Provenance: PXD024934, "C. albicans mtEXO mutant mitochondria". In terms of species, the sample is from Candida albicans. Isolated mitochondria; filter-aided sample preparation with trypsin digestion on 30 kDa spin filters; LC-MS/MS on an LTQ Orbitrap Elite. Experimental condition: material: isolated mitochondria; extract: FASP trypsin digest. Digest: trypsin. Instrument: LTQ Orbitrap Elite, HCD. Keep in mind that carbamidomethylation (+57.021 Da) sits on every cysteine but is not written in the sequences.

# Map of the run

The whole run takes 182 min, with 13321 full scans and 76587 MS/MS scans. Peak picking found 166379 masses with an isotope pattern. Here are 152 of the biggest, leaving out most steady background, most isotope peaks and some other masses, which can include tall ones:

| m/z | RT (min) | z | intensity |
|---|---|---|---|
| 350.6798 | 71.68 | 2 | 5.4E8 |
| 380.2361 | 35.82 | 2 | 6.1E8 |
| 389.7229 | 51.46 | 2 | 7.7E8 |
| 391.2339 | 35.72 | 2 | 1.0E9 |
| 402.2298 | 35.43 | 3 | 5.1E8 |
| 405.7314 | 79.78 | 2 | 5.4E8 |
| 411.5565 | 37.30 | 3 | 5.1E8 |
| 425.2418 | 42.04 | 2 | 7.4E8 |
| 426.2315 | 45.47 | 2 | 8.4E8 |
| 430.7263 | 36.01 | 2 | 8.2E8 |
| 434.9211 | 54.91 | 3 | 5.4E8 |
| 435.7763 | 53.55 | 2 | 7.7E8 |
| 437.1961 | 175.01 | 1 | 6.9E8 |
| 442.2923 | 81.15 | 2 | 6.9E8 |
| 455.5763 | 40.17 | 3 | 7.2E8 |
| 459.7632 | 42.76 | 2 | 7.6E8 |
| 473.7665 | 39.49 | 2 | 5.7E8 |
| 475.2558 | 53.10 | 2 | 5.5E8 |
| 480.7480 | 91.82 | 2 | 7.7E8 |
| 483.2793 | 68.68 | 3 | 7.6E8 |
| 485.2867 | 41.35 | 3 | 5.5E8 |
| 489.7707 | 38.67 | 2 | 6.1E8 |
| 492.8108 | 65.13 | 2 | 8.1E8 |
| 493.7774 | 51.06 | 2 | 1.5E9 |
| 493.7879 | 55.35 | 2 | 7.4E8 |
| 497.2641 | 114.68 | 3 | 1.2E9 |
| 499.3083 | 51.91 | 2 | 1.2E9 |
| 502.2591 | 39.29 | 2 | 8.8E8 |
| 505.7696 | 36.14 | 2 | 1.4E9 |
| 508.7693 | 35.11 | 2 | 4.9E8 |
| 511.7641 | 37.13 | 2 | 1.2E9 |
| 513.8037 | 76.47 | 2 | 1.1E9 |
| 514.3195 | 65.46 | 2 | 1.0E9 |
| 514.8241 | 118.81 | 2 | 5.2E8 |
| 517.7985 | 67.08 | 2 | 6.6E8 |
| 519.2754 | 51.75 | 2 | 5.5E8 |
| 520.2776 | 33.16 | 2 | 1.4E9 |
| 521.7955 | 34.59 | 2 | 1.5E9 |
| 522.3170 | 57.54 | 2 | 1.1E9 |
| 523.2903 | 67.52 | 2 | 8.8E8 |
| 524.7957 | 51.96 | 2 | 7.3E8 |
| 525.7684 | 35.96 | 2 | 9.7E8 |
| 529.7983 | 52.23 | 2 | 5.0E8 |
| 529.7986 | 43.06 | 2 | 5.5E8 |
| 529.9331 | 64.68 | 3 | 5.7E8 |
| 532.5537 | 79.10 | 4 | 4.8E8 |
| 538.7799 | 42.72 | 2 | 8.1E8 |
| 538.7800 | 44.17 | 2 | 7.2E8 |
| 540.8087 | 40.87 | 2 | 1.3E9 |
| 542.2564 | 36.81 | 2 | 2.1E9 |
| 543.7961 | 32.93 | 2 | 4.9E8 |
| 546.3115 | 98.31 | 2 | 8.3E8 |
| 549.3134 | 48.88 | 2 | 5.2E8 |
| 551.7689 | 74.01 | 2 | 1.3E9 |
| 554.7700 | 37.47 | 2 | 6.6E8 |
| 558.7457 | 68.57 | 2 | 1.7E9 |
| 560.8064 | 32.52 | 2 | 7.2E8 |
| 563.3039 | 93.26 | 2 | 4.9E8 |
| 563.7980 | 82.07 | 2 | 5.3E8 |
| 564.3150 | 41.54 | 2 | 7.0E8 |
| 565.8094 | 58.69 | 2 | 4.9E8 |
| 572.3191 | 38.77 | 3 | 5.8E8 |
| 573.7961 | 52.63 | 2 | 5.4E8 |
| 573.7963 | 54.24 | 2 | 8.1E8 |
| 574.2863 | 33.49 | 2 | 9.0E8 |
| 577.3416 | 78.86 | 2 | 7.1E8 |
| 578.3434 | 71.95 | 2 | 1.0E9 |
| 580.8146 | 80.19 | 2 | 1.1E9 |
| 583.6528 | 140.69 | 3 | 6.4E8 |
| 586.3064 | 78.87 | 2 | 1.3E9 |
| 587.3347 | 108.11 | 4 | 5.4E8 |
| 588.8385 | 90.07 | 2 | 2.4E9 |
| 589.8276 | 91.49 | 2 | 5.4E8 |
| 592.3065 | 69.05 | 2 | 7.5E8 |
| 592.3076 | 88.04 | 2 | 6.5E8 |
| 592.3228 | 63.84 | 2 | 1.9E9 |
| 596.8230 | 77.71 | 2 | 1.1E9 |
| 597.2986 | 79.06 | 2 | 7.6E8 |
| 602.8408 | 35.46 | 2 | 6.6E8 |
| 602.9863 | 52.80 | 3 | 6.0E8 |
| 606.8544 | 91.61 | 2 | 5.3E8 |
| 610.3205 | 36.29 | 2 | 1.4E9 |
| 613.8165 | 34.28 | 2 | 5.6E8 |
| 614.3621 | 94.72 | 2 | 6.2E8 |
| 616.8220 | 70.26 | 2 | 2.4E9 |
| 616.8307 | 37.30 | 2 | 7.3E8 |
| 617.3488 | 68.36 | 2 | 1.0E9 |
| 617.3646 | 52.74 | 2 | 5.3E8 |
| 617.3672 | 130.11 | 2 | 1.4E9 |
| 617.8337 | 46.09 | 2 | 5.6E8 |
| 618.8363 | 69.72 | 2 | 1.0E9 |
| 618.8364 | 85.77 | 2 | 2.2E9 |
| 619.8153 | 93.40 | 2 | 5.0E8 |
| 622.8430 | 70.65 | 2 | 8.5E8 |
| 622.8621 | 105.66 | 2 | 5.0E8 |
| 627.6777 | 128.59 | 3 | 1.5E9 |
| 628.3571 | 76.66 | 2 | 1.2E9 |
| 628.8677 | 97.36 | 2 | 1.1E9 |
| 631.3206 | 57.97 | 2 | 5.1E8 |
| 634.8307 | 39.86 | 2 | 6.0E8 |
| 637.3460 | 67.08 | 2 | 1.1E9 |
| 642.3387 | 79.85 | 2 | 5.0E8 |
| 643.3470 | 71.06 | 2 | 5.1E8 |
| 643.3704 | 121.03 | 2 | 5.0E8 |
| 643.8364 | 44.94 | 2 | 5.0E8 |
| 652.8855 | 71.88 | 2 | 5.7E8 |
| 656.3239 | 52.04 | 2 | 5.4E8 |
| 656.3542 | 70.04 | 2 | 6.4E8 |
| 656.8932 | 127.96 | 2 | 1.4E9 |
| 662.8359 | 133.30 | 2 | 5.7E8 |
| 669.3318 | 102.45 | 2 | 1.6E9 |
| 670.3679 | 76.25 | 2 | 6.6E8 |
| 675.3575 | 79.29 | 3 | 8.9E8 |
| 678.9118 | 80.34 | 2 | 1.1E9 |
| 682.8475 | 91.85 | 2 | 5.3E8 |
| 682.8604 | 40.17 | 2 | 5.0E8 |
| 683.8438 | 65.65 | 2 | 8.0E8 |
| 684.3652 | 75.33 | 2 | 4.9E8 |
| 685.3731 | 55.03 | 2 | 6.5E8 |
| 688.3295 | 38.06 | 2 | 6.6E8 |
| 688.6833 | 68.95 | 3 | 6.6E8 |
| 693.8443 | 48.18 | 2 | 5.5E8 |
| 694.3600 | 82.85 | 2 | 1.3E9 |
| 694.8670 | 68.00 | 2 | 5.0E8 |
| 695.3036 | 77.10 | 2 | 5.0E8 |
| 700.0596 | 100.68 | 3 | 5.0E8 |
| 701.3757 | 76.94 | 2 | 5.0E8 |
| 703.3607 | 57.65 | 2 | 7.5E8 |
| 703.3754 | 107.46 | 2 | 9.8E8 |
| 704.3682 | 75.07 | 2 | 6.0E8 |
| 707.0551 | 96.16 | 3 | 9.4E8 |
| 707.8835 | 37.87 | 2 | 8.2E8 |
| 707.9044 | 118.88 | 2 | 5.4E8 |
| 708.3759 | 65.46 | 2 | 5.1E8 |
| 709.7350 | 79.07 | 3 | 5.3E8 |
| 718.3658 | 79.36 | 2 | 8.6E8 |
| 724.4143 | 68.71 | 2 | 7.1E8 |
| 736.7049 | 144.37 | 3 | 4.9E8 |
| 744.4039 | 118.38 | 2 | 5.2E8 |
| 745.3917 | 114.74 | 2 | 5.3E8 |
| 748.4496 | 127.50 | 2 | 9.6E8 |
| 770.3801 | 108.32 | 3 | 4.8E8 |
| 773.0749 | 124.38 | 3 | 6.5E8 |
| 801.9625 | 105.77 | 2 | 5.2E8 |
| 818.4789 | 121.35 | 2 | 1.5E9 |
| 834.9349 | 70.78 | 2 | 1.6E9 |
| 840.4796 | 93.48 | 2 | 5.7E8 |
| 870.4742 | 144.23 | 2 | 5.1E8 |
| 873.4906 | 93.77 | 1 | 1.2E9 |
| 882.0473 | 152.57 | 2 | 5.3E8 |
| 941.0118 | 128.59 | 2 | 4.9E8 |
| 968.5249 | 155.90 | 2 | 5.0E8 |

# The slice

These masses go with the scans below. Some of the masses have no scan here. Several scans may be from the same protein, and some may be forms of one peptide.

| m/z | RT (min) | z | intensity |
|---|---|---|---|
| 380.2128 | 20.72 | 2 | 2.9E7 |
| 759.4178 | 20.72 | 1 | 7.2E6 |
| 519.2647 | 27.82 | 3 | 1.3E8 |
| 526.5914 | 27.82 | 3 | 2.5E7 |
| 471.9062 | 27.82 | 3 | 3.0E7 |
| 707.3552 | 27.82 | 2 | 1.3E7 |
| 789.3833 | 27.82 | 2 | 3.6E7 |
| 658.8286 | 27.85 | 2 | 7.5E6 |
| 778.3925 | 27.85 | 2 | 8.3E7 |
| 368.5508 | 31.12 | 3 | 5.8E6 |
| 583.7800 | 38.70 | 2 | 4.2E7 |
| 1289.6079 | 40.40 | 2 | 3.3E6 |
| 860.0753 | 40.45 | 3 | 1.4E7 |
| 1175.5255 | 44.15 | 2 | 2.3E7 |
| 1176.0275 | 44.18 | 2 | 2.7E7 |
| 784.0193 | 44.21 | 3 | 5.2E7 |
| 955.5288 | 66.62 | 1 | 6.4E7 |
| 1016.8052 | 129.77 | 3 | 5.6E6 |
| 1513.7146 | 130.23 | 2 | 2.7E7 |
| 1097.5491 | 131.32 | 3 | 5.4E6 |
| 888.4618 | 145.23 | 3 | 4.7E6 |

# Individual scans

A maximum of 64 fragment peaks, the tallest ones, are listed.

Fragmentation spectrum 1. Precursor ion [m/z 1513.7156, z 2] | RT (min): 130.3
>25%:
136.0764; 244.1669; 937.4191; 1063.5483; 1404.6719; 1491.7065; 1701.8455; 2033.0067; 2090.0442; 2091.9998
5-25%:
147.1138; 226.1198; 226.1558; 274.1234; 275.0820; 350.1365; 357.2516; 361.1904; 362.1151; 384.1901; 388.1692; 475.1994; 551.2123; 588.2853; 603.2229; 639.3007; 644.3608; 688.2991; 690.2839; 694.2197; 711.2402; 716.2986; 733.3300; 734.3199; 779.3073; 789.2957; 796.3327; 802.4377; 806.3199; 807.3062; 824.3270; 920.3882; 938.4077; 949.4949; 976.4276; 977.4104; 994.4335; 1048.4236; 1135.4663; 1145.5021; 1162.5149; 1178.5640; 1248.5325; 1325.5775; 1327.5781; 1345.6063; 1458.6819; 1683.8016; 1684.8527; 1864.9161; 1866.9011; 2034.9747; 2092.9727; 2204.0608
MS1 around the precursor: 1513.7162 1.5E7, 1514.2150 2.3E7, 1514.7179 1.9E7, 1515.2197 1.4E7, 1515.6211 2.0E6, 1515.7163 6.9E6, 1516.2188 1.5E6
Likeliest peptide: ADYSNCLLGPAYPISPEDNFGTTADIPK
Confidence: 99%
Competing matches: none in contention
Source protein: Protein SUR7 (SUR7, Q5A4M8)
Matched peaks: imm Y (136.08), y1 (147.11), GPA internal (226.12), y2-H2O (226.16), y2 (244.17), CL internal (274.12), NC internal (275.08), b3 (350.14), y3 (357.25), SNC internal (362.12), NCL internal (388.17), SNCL internal (475.20), b5 (551.21), PISPED internal (639.30), y6 (644.36), b6-NH3 (694.22), b6 (711.24), a7 (796.33), y8 (802.44), b7-H2O (806.32), b7-NH3 (807.31), b7 (824.33), b8-NH3 (920.39), b8 (937.42), y9 (949.49), b9-H2O (976.43), b9-NH3 (977.41), b9 (994.43), y10 (1063.55), b11-NH3 (1145.50), b11 (1162.51), y11 (1178.56), b12 (1325.58), y13 (1404.67), y14 (1491.71), y16-H2O (1683.80), y16 (1701.85), y17 (1864.92), y19 (2033.01), y20 (2090.04)

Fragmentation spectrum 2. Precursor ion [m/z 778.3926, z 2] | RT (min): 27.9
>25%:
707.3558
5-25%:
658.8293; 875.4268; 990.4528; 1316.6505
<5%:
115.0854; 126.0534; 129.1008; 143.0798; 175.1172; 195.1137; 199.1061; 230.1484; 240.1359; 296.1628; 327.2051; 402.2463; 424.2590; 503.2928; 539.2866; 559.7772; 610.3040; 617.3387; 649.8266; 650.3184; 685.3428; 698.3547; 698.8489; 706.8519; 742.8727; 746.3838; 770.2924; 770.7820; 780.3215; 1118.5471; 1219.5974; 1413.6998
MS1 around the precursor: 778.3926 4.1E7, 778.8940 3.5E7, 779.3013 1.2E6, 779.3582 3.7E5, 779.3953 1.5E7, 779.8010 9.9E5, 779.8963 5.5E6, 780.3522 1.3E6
Likeliest peptide: AAPPTKDEENTGGIR
Confidence: 99%
Competing matches: none in contention
Source protein: Protein SUR7 (SUR7, Q5A4M8)
Matched peaks: a2 (115.09), b2 (143.08), y1 (175.12), PP internal (195.11), TK internal (230.15), b3 (240.14), PPT internal (296.16), PTK internal (327.21), y4 (402.25), PPTK internal (424.26), y5 (503.29), PPTKD internal (539.29), y10 2+ (559.78), y11 2+ (610.30), y6 (617.34), y12-H2O 2+ (649.83), y12-NH3 2+ (650.32), y12 2+ (658.83), y13-H2O 2+ (698.35), y13-NH3 2+ (698.85), y13 2+ (707.36), y14 2+ (742.87), y7 (746.38), y8 (875.43), y9 (990.45), y10 (1118.55), y11 (1219.60), y12 (1316.65), y13 (1413.70)

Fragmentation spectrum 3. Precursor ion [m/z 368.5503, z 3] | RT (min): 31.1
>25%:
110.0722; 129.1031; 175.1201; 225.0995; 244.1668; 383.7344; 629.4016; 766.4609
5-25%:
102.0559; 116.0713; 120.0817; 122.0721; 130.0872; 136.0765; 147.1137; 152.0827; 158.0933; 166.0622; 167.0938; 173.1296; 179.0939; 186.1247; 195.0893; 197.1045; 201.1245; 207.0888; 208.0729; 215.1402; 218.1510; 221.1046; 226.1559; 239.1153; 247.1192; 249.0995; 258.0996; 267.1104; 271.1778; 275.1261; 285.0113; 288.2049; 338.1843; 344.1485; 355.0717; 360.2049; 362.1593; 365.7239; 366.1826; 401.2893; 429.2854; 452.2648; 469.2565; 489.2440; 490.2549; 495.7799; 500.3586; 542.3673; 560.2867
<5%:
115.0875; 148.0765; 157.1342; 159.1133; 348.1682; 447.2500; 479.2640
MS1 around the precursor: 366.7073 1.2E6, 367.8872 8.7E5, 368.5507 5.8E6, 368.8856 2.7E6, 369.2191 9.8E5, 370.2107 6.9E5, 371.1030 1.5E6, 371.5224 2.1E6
Likeliest peptide: LSHHEVLLR
Confidence: 99%
Competing matches: none in contention
Source protein: Serine--tRNA ligase, cytoplasmic (SES1, Q9HGT6)
Matched peaks: imm E (102.06), imm H (110.07), y1-NH3 (158.09), a2 (173.13), y1 (175.12), SH-CO internal (197.10), b2 (201.12), SH-H2O internal (207.09), SH internal (225.10), HE-CO internal (239.12), HE-H2O internal (249.10), HE internal (267.11), y2-NH3 (271.18), HH internal (275.13), y2 (288.20), b3 (338.18), SHH-H2O internal (344.15), SHH internal (362.16), y6 2+ (383.73), y3 (401.29), y7 2+ (452.26), HEVL internal (479.26), y8 2+ (495.78), y4 (500.36), y5 (629.40), y6 (766.46)

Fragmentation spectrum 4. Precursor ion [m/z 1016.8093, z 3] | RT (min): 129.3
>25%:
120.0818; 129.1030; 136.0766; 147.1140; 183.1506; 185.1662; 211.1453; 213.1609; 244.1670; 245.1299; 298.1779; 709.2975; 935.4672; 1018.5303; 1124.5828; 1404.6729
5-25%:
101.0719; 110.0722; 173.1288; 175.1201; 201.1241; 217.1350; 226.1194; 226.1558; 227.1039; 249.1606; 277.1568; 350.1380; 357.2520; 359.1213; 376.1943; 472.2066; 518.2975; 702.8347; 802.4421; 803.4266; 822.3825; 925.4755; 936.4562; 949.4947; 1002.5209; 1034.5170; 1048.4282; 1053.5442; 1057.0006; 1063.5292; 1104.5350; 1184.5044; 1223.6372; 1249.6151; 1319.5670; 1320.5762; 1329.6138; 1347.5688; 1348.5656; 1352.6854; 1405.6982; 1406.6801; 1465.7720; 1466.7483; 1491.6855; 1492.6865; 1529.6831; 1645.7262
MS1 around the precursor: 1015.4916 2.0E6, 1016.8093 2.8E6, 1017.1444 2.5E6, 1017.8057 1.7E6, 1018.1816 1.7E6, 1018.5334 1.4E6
Likeliest peptide: unidentified

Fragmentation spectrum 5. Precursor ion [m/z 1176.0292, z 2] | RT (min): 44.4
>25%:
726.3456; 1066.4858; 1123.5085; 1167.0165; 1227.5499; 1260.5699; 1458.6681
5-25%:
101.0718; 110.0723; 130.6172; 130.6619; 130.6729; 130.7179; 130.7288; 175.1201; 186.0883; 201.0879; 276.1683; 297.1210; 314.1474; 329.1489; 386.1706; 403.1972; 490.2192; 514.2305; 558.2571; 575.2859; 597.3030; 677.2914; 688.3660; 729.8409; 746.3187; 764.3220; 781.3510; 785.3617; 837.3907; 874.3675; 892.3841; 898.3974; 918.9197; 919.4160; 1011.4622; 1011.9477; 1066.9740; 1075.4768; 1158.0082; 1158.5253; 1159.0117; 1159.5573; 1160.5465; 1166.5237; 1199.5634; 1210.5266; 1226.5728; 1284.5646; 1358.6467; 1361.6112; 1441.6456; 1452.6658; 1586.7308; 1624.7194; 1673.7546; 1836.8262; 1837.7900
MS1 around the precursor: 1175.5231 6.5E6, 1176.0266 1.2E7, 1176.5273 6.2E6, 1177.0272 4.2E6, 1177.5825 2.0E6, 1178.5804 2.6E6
Likeliest peptide: AEQGQYSQPTHGPAGDESSFTR picked at isotope +1
Confidence: 99%
Competing matches: none in contention
Source protein: Protein SUR7 (SUR7, Q5A4M8)
Matched peaks: imm Q (101.07), imm H (110.07), y1 (175.12), QG internal (186.09), b2 (201.09), y2 (276.17), QGQ internal (314.15), b3 (329.15), b4 (386.17), b5 (514.23), y5 (597.30), b6 (677.29), y6 (726.35), y14 2+ (729.84), b7-H2O (746.32), b7 (764.32), y15-NH3 2+ (785.36), y16 2+ (837.39), b8-H2O (874.37), b8 (892.38), y8 (898.40), y17 2+ (918.92), y17 2+ M+1 (919.42), y19 2+ (1011.46), y10 (1066.49), y20-NH3 2+ (1066.97), y20 2+ (1075.48), y11 (1123.51), precursor-H2O 2+ (1166.52), precursor-NH3 2+ (1167.02), b11-NH3 (1210.53), b11 (1227.55), y12 (1260.57), b12 (1284.56), y13 (1361.61), y14-NH3 (1441.65), b14 (1452.67), y14 (1458.67), y15 (1586.73), b16 (1624.72), y16 (1673.75), y17 (1836.83)

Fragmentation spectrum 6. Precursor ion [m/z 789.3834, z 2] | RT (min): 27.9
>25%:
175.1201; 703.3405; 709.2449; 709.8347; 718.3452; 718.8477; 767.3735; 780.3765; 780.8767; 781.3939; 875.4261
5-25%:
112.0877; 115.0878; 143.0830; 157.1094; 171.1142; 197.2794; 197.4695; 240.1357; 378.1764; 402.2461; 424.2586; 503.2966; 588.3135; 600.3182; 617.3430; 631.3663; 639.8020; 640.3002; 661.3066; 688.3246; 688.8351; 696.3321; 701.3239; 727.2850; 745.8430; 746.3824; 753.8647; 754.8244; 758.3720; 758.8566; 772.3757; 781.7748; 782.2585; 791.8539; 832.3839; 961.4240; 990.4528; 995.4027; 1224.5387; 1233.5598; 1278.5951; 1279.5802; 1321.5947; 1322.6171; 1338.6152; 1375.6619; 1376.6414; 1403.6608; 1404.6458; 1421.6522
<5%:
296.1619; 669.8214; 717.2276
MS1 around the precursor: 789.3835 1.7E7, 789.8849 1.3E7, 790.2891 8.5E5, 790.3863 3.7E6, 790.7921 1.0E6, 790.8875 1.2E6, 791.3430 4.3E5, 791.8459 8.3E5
Likeliest peptide: unknown

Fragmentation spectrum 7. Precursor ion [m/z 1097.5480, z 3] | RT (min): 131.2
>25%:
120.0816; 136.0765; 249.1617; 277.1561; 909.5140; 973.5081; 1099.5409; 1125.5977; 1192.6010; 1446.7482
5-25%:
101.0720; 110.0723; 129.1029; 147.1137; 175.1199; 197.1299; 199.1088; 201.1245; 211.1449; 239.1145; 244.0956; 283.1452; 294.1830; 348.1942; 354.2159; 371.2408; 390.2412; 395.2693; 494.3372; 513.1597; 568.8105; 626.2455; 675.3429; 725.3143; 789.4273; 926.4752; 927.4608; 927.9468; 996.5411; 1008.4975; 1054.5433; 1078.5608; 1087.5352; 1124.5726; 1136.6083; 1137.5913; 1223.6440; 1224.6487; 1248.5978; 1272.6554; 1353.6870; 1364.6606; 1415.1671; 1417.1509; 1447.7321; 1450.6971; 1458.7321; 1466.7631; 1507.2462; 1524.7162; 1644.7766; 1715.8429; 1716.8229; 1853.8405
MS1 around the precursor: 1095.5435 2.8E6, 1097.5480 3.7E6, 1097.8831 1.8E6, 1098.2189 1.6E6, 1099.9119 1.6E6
Likeliest peptide: YLIATSEQPISAYHAGEWFESPAEQLPVR picked at isotope +1
Confidence: 99%
Competing matches: none in contention
Source protein: Serine--tRNA ligase, cytoplasmic (SES1, Q9HGT6)
Matched peaks: imm Q (101.07), imm H (110.07), imm F (120.08), imm Y (136.08), y1 (175.12), PV internal (197.13), IS internal (201.12), PI internal (211.14), a2 (249.16), b2 (277.16), y3-NH3 (354.22), y3 (371.24), b3 (390.24), y8 (909.51), y9 (996.54), y17 2+ (1008.50), y19 2+ (1087.54), y10 (1125.60), y21 2+ (1192.60), y11 (1272.66), y24 2+ (1364.66), y25 2+ (1415.17), y26 2+ (1450.70), y12 (1458.73), y27 2+ (1507.25), y14 (1644.78), y15 (1715.84)

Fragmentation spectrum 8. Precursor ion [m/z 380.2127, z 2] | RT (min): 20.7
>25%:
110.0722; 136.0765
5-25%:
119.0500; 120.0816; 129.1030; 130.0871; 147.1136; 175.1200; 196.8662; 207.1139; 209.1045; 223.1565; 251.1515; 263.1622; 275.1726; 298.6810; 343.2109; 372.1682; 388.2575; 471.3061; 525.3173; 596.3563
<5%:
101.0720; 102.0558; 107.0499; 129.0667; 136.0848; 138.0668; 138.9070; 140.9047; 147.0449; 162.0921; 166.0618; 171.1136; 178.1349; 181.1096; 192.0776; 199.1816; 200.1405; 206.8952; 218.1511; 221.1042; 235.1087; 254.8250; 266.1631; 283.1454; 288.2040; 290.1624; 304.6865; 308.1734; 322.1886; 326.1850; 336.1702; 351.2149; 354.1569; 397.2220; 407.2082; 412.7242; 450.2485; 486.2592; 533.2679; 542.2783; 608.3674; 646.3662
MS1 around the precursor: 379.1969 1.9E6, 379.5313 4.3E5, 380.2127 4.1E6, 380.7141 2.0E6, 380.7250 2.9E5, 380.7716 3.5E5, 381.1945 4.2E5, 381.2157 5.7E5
Likeliest peptide: YAHIGAK
Confidence: 99%
Competing matches: none in contention
Source protein: Protein SUR7 (SUR7, Q5A4M8)
Matched peaks: GA-CO internal (101.07), imm H (110.07), GA internal (129.07), y1-H2O (129.10), y1-NH3 (130.09), imm Y (136.08), y1 (147.11), IG internal (171.11), AH-CO internal (181.11), y2-H2O (200.14), a2 (207.11), AH internal (209.10), y2 (218.15), HI-CO internal (223.16), b2 (235.11), HI internal (251.15), y5 2+ (263.16), y3 (275.17), y6 2+ (298.68), HIG internal (308.17), AHI internal (322.19), b3-H2O (354.16), b3 (372.17), y4 (388.26), y5 (525.32), b5 (542.28), y6 (596.36)

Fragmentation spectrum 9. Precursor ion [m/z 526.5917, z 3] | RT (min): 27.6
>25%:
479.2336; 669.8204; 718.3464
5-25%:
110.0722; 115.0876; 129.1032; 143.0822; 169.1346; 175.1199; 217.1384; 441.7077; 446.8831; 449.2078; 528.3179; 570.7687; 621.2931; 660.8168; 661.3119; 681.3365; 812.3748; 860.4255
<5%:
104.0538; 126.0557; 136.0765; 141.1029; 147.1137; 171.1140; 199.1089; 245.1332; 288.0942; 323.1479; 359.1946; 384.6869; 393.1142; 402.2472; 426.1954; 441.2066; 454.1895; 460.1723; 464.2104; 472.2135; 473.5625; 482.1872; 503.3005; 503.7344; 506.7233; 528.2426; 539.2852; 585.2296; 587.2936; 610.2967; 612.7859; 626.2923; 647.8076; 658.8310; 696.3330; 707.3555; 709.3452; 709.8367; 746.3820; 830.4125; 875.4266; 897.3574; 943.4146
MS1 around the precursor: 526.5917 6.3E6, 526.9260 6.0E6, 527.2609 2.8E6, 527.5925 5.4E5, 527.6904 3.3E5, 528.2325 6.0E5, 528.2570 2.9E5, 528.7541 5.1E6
Compared with scan 2, this peptide measures about 21.98 Da heavier. Shared peaks include that scan's b2, y1, y4 and y5. Moved by the same mass, divided by the ion's charge: that scan's y10 2+ to 570.77, y11 2+ to 621.29, y12 2+ to 669.82, y13 2+ to 718.35.
Likeliest peptide: AAPPTKDEENTGGIR and a sodium ion in place of a proton (+21.982 Da), position not fixed by the fragments
Confidence: 90%
Competing matches: none in contention
Source protein: Protein SUR7 (SUR7, Q5A4M8)
Matched peaks: a2 (115.09), b2 (143.08), GI internal (171.11), y1 (175.12), PT internal (199.11), y7 2+ (384.69), y4 (402.25), y12 3+ (446.88), y8 2+ (449.21), b9-H2O 2+ (472.21), y13 3+ (479.23), y5 (503.30), y9 2+ (506.72), PPTKD internal (539.29), y10 2+ (570.77), y11-NH3 2+ (612.79), y11 2+ (621.29), y12-H2O 2+ (660.82), y12-NH3 2+ (661.31), y12 2+ (669.82), y13-H2O 2+ (709.35), y13-NH3 2+ (709.84), y13 2+ (718.35), b9-H2O (943.41)

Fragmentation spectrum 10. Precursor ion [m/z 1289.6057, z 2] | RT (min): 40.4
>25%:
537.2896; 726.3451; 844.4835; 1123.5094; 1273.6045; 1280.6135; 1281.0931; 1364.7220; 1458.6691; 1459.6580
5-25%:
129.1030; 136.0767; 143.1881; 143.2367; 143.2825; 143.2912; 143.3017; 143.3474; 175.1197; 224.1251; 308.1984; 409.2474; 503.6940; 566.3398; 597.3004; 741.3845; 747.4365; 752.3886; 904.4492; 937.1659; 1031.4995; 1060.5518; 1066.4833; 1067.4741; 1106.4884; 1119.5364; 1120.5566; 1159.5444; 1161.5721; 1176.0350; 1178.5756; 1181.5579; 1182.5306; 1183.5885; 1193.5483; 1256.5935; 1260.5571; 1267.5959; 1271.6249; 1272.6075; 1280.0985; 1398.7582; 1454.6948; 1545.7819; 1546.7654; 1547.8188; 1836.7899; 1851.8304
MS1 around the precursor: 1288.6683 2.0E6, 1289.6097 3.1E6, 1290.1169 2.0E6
Likeliest peptide: VKAEQGQYSQPTHGPAGDESSFTR picked at isotope +1
Confidence: 90%
Competing matches: none in contention
Source protein: Protein SUR7 (SUR7, Q5A4M8)
Matched peaks: imm Y (136.08), y1 (175.12), y5 (597.30), y6 (726.35), b7 (741.38), b8 (904.45), y10 (1066.48), y11-NH3 (1106.49), b10 (1119.54), y11 (1123.51), b23-NH3 2+ (1193.55), y12 (1260.56), precursor-H2O 2+ (1280.10), precursor-NH3 2+ (1280.61), b13 (1454.69), y14 (1458.67), y17 (1836.79), b18 (1851.83)

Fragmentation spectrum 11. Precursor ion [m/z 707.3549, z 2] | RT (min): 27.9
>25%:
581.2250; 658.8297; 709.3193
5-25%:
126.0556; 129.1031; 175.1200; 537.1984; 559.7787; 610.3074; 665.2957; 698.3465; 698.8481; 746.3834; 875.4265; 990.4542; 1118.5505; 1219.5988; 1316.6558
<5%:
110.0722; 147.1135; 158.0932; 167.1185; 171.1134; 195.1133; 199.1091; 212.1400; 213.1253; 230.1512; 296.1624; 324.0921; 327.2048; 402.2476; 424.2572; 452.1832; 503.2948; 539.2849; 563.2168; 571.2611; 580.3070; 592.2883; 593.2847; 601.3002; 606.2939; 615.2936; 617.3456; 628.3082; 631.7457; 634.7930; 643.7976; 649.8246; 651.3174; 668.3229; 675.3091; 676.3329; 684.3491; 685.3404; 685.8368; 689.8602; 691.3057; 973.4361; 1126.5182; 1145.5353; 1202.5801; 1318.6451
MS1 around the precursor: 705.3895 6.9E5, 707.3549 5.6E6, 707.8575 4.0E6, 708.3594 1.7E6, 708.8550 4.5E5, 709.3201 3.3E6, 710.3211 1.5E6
Relative to scan 2, the neutral mass is about 142.08 Da lighter. The two peak together, so the shorter may have broken off the longer in the ion source. Recurring here: scan 2's y8, y9, y10, y10 2+, y11, y11 2+, y12 and y12 2+.
Likeliest peptide: PPTKDEENTGGIR
Confidence: 99%
Competing matches: none in contention
Source protein: Protein SUR7 (SUR7, Q5A4M8)
Matched peaks: y1-NH3 (158.09), a2 (167.12), y1 (175.12), b2 (195.11), b3 (296.16), PTK internal (327.20), y4 (402.25), b4 (424.26), y5 (503.29), b5 (539.28), y10 2+ (559.78), y11-H2O 2+ (601.30), y11 2+ (610.31), y6 (617.35), y12-H2O 2+ (649.82), y12 2+ (658.83), b6 (668.32), precursor-H2O 2+ (698.35), precursor-NH3 2+ (698.85), y7 (746.38), y8 (875.43), y9-NH3 (973.44), y9 (990.45), y10 (1118.55), y11-NH3 (1202.58), y11 (1219.60), y12 (1316.66)

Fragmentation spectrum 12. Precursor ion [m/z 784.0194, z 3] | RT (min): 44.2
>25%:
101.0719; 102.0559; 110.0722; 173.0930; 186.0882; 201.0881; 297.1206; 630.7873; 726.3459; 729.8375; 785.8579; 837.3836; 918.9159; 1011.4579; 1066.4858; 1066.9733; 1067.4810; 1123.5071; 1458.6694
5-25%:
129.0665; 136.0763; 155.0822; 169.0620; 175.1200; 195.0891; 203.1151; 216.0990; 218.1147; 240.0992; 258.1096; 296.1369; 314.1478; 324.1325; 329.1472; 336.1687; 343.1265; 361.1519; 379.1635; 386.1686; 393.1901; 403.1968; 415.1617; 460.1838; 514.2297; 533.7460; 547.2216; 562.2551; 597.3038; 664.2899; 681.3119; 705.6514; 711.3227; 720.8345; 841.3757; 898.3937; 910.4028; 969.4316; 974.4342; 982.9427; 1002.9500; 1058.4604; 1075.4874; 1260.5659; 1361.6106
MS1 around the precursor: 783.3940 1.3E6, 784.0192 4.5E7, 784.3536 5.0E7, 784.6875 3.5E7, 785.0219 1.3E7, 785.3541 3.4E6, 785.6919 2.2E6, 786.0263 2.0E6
Likeliest peptide: AEQGQYSQPTHGPAGDESSFTR
Confidence: 99%
Competing matches: none in contention
Source protein: Protein SUR7 (SUR7, Q5A4M8)
Matched peaks: imm Q (101.07), imm E (102.06), imm H (110.07), AG internal (129.07), imm Y (136.08), GP internal (155.08), a2 (173.09), y1 (175.12), QG internal (186.09), HG internal (195.09), b2 (201.09), y3-H2O 2+ (203.12), SQ internal (216.10), EQ-H2O internal (240.10), EQ internal (258.11), THG internal (296.14), QGQ internal (314.15), b3 (329.15), PTH internal (336.17), QYS-H2O internal (361.15), QYS internal (379.16), b4 (386.17), PTHG internal (393.19), b5 (514.23), y10 2+ (533.75), y11 2+ (562.26), y5 (597.30), y12 2+ (630.79), y13 2+ (681.31), y14-H2O 2+ (720.83), y6 (726.35), y14 2+ (729.84), y16 2+ (837.38), y7 (841.38), y8 (898.39), y17-NH3 2+ (910.40), y17 2+ (918.92), y9 (969.43), y18-NH3 2+ (974.43), y18 2+ (982.94), y19-NH3 2+ (1002.95), y19 2+ (1011.46), y10 (1066.49), y20-NH3 2+ (1066.97), y20-NH3 2+ M+1 (1067.48), y20 2+ (1075.49), y11 (1123.51), y12 (1260.57), y13 (1361.61), y14 (1458.67)

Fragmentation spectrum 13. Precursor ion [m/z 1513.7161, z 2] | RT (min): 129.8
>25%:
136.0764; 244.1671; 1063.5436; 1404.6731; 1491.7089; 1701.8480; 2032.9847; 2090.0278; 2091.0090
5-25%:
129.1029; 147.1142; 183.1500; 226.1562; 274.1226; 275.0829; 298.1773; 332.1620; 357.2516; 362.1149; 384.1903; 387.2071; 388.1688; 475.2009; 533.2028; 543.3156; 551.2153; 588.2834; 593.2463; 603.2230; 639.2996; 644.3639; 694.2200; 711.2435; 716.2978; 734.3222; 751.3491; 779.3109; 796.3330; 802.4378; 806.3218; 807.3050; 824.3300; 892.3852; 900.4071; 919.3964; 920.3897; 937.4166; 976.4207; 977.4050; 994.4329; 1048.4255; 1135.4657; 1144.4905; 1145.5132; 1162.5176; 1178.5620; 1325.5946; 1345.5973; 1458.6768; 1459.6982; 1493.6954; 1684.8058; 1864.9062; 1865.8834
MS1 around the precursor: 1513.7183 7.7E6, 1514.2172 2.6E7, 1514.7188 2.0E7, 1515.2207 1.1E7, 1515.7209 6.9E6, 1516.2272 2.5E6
The same precursor as scan 1. Recurring here: scan 1's y10, y11, y13, y14, y16, y17, y19 and y20.
Likeliest peptide: ADYSNCLLGPAYPISPEDNFGTTADIPK
Confidence: 99%
Competing matches: none in contention
Source protein: Protein SUR7 (SUR7, Q5A4M8)
Matched peaks: y1-H2O (129.10), imm Y (136.08), y1 (147.11), y2-H2O (226.16), y2 (244.17), CL internal (274.12), NC internal (275.08), PIS internal (298.18), PAY internal (332.16), y3 (357.25), SNC internal (362.11), CLL internal (387.21), NCL internal (388.17), SNCL internal (475.20), b5-H2O (533.20), y5 (543.32), b5 (551.22), PISPED internal (639.30), y6 (644.36), b6-NH3 (694.22), b6 (711.24), a7 (796.33), y8 (802.44), b7-H2O (806.32), b7-NH3 (807.31), b7 (824.33), b8-H2O (919.40), b8-NH3 (920.39), b8 (937.42), b9-H2O (976.42), b9-NH3 (977.41), b9 (994.43), y10 (1063.54), b11-NH3 (1145.51), b11 (1162.52), y11 (1178.56), b12 (1325.59), y13 (1404.67), y14 (1491.71), y16-NH3 (1684.81), y16 (1701.85), y17 (1864.91), y19 (2032.98), y20 (2090.03)

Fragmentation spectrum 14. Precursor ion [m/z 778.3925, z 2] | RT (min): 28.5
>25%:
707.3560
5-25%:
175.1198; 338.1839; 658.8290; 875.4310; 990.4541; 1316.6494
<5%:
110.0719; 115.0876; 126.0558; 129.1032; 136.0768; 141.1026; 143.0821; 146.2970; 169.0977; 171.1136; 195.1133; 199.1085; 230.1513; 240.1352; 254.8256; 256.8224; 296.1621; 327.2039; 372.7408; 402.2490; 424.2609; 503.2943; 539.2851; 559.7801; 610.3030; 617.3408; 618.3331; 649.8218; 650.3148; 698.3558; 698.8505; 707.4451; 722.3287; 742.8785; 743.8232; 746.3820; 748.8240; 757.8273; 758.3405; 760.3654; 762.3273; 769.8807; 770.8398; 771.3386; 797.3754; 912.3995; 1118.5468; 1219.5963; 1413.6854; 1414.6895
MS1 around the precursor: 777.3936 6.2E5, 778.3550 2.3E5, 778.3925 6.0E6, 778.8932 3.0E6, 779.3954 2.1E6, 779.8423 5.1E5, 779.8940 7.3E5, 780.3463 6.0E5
The same precursor as scan 2. Recurring here: that scan's y10, y10 2+, y11, y11 2+, y12, y12 2+, y13 2+ and y14 2+.
Likeliest peptide: AAPPTKDEENTGGIR
Confidence: 99%
Competing matches: none in contention
Source protein: Protein SUR7 (SUR7, Q5A4M8)
Matched peaks: a2 (115.09), AP-CO internal (141.10), b2 (143.08), AP internal (169.10), GI internal (171.11), y1 (175.12), PP internal (195.11), PT internal (199.11), TK internal (230.15), b3 (240.14), PPT internal (296.16), PTK internal (327.20), y4 (402.25), PPTK internal (424.26), y5 (503.29), PPTKD internal (539.29), y10 2+ (559.78), y11 2+ (610.30), y6 (617.34), y12-H2O 2+ (649.82), y12-NH3 2+ (650.31), y12 2+ (658.83), y13-H2O 2+ (698.36), y13 2+ (707.36), y14 2+ (742.88), y7 (746.38), precursor-NH3 2+ (769.88), y8 (875.43), y9 (990.45), y10 (1118.55), y11 (1219.60), y12 (1316.65)

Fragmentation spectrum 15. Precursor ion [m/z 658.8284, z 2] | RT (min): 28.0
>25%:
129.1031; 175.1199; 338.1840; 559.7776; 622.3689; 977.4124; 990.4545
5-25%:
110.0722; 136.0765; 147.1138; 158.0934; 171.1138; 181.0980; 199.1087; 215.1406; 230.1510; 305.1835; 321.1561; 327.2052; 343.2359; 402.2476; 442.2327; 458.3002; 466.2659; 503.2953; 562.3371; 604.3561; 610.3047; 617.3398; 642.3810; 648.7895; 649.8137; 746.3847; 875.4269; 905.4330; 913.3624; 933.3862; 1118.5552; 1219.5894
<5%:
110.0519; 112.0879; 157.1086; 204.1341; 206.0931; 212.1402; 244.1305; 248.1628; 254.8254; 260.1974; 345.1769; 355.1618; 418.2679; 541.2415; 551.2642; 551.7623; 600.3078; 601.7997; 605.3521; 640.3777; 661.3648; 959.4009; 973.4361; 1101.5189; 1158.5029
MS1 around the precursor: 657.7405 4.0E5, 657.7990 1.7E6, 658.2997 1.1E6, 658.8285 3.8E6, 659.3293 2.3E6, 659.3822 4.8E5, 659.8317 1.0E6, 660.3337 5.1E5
Relative to scan 11, the neutral mass is about 97.05 Da lighter. The two peak together, so the shorter may have broken off the longer in the ion source. Recurring here: that scan's y6, y7, y8, y9, y10, y10 2+, y11 and y11 2+. Shifted by that mass: that scan's b3 to 199.11 (b2 here), b4 to 327.21 (b3 here), b5 to 442.23 (b4 here).
Likeliest peptide: PTKDEENTGGIR
Confidence: 99%
Competing matches: none in contention
Source protein: Protein SUR7 (SUR7, Q5A4M8)
Matched peaks: imm R-NH3 (112.09), y1-H2O (157.11), y1-NH3 (158.09), a2 (171.11), y1 (175.12), b2-H2O (181.10), b2 (199.11), b3 (327.21), TKD internal (345.18), y4 (402.25), b4 (442.23), y5 (503.30), y10-NH3 2+ (551.26), y10-NH3 2+ M+1 (551.76), y10 2+ (559.78), y6-NH3 (600.31), y11 2+ (610.30), y6 (617.34), y7 (746.38), y8 (875.43), y9-NH3 (973.44), y9 (990.45), y10-NH3 (1101.52), y10 (1118.56), y11 (1219.59)

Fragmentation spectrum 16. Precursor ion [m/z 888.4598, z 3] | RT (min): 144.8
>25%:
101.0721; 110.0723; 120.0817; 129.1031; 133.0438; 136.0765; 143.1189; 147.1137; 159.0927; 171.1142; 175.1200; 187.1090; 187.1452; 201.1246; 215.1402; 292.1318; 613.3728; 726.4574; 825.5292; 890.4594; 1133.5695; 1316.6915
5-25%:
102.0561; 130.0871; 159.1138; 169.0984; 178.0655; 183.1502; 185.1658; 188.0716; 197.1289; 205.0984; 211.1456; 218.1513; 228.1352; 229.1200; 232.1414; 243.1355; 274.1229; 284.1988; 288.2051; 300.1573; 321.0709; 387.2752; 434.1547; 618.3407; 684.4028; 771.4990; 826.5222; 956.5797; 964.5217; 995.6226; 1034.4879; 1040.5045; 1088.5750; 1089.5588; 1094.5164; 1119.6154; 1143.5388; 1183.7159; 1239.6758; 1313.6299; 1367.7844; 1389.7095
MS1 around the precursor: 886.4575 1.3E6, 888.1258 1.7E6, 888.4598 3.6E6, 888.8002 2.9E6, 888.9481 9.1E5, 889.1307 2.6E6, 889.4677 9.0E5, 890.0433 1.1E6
Likeliest peptide: TICCILENYQKEDGLVIPEVLR picked at isotope +1
Confidence: 60%
Competing matches: TICCILEN[+0.9840]YQKEDGLVIPEVLR [20%]; TICCILENYQ[+0.9840]KEDGLVIPEVLR [5%]
A deamidated peptide is hard to tell from a heavier isotope of the unmodified one.
Source protein: Serine--tRNA ligase, cytoplasmic (SES1, Q9HGT6)
Matched peaks for the first candidate: imm Q (101.07), imm E (102.06), imm C(cam) (133.04), imm Y (136.08), y1 (175.12), a2 (187.15), b2-H2O (197.13), b2 (215.14), y2 (288.21), y3 (387.28), ICC internal (434.15), y5 (613.37), y12 2+ (684.40), y6 (726.46), y7 (825.53), y9 (995.62), y12 (1367.78)

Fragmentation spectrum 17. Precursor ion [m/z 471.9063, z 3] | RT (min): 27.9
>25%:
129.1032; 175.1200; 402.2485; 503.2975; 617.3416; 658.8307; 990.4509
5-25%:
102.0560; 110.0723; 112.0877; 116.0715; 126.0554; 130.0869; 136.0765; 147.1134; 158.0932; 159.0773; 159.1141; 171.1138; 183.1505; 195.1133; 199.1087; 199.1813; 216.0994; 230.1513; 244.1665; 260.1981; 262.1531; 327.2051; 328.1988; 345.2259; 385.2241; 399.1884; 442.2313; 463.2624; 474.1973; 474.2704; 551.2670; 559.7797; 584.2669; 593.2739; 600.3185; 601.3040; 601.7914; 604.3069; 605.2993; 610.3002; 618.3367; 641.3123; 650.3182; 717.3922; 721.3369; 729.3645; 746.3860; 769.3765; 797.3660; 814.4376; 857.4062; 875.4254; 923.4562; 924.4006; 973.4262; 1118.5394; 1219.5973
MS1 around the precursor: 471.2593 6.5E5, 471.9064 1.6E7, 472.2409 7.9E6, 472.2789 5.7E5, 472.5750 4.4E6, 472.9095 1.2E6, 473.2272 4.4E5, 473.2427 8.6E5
The same neutral mass as scan 11, in a different charge state and at about the same time. The peaks in common include that scan's y7, y8, y9, y10, y10 2+, y11, y11 2+ and y12 2+.
Likeliest peptide: PPTKDEENTGGIR
Confidence: 99%
Competing matches: none in contention
Source protein: Protein SUR7 (SUR7, Q5A4M8)
Matched peaks: imm E (102.06), imm R-NH3 (112.09), y1-NH3 (158.09), TG internal (159.08), GI internal (171.11), y1 (175.12), b2 (195.11), PT internal (199.11), NT internal (216.10), TK internal (230.15), PTK internal (327.21), y3-NH3 (328.20), y3 (345.23), y4-NH3 (385.22), b7 2+ (399.19), y4 (402.25), PTKD internal (442.23), y5 (503.30), y10-NH3 2+ (551.27), y10 2+ (559.78), y6-NH3 (600.32), y11-H2O 2+ (601.30), y11-NH3 2+ (601.79), y11 2+ (610.30), y6 (617.34), b6-H2O (650.32), y12 2+ (658.83), y7-NH3 (729.36), y7 (746.39), a7 (769.38), b7 (797.37), y8-H2O (857.41), y8 (875.43), y9-NH3 (973.43), y9 (990.45), y10 (1118.54), y11 (1219.60)

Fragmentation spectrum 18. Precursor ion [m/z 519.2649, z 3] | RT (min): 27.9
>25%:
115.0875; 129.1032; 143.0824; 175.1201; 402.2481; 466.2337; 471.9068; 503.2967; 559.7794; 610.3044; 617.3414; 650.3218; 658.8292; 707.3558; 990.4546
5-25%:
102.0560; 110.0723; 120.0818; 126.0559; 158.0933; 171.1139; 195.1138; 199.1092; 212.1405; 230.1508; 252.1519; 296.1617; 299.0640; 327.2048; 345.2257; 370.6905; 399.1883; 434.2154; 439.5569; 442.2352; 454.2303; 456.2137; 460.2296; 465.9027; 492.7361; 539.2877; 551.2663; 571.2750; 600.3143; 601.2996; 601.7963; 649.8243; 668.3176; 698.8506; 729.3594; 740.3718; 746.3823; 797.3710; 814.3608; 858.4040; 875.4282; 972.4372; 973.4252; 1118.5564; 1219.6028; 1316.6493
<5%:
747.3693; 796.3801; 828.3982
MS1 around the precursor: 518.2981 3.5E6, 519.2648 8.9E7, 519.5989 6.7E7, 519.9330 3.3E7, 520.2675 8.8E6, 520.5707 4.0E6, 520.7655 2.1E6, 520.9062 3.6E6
Same neutral mass as scan 2, in a different charge state and at about the same time. The peaks in common include scan 2's y9, y10, y10 2+, y11, y11 2+, y12, y12 2+ and y13 2+.
Likeliest peptide: AAPPTKDEENTGGIR
Confidence: 99%
Competing matches: none in contention
Source protein: Protein SUR7 (SUR7, Q5A4M8)
Matched peaks: imm E (102.06), a2 (115.09), b2 (143.08), y1-NH3 (158.09), GI internal (171.11), y1 (175.12), PP internal (195.11), PT internal (199.11), a3 (212.14), TK internal (230.15), y5 2+ (252.15), PPT internal (296.16), PTK internal (327.20), y3 (345.23), y4 (402.25), y12 3+ (439.56), PTKD internal (442.24), y13 3+ (471.91), y5 (503.30), PPTKD internal (539.29), y10-NH3 2+ (551.27), y10 2+ (559.78), PTKDE internal (571.28), y6-NH3 (600.31), y11-H2O 2+ (601.30), y11-H2O 2+ M+1 (601.80), y11 2+ (610.30), y6 (617.34), y12-H2O 2+ (649.82), y12-NH3 2+ (650.32), y12 2+ (658.83), y13 2+ (707.36), y7-NH3 (729.36), y7 (746.38), y8-NH3 (858.40), y8 (875.43), y9-H2O (972.44), y9-NH3 (973.43), y9 (990.45), y10 (1118.56), y11 (1219.60), y12 (1316.65)

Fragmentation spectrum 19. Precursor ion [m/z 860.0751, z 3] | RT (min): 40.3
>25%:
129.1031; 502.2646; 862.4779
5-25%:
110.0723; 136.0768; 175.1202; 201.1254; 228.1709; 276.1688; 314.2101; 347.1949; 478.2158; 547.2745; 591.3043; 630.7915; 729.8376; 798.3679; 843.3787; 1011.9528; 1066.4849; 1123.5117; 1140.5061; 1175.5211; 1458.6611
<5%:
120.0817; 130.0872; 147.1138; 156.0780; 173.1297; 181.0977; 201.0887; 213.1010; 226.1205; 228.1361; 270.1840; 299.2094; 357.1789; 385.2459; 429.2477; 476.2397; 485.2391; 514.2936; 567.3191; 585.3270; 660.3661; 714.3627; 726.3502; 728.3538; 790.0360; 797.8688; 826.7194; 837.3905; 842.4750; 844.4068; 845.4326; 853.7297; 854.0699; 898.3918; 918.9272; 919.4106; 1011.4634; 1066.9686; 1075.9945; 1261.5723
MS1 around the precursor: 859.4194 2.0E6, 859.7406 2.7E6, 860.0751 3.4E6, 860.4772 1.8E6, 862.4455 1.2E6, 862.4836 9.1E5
Likeliest peptide: VKAEQGQYSQPTHGPAGDESSFTR picked at isotope +1
Confidence: 70%
Competing matches: VKAEQGQ[+0.9840]YSQPTHGPAGDESSFTR [10%]; VKAEQ[+0.9840]GQYSQPTHGPAGDESSFTR [10%]
A deamidated peptide is hard to tell from a heavier isotope of the unmodified one.
Source protein: Protein SUR7 (SUR7, Q5A4M8)
Matched peaks for the first candidate: imm H (110.07), imm F (120.08), imm Y (136.08), y1 (175.12), GPA internal (226.12), b2 (228.17), y2 (276.17), b3 (299.21), y12 2+ (630.79), y6 (726.35), y14 2+ (729.84), y23 3+ (826.72), y16 2+ (837.39), precursor-H2O 3+ (853.73), precursor-NH3 3+ (854.07), y8 (898.39), y17 2+ (918.93), y19 2+ (1011.46), y10 (1066.48), y20-NH3 2+ (1066.97), y11 (1123.51), y22 2+ (1175.52), y14 (1458.66)

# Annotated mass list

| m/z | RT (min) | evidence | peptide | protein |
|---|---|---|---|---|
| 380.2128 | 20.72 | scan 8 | YAHIGAK | SUR7 |
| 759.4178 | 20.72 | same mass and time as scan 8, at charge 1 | YAHIGAK | SUR7 |
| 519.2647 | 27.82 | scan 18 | AAPPTKDEENTGGIR | SUR7 |
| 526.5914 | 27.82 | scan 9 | AAPPTKDEENTGGIR and a sodium ion in place of a proton (+21.982 Da), position not fixed by the fragments | SUR7 |
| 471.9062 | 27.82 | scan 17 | PPTKDEENTGGIR | SUR7 |
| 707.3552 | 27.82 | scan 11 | PPTKDEENTGGIR | SUR7 |
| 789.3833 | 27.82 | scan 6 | not assigned | - |
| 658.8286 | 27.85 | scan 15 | PTKDEENTGGIR | SUR7 |
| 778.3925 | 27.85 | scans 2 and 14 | AAPPTKDEENTGGIR | SUR7 |
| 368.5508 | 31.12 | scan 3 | LSHHEVLLR | SES1 |
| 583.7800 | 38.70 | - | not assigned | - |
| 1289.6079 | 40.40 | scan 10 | VKAEQGQYSQPTHGPAGDESSFTR picked at isotope +1 | SUR7 |
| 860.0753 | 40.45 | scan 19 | VKAEQGQYSQPTHGPAGDESSFTR picked at isotope +1 (uncertain) | SUR7 |
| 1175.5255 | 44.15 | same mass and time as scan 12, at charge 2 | AEQGQYSQPTHGPAGDESSFTR | SUR7 |
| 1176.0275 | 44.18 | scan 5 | AEQGQYSQPTHGPAGDESSFTR picked at isotope +1 | SUR7 |
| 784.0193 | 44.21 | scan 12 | AEQGQYSQPTHGPAGDESSFTR | SUR7 |
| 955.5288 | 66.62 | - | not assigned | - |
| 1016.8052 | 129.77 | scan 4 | not assigned | - |
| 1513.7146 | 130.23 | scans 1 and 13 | ADYSNCLLGPAYPISPEDNFGTTADIPK | SUR7 |
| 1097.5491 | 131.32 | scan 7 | YLIATSEQPISAYHAGEWFESPAEQLPVR picked at isotope +1 | SES1 |
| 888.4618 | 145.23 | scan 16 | TICCILENYQKEDGLVIPEVLR picked at isotope +1 (uncertain) | SES1 |

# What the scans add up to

- Scans 1, 2, 5, 8, 9, 10, 11, 12, 13, 14, 15, 17, 18 and 19: 7 peptides of Protein SUR7 (SUR7, Q5A4M8). These scans cover residues 66-93, 175-181 and 216-254 of its 270 residues.
- Scans 3, 7 and 16: 3 peptides of Serine--tRNA ligase, cytoplasmic (SES1, Q9HGT6). These scans cover residues 152-160, 242-270 and 411-432 of its 462 residues.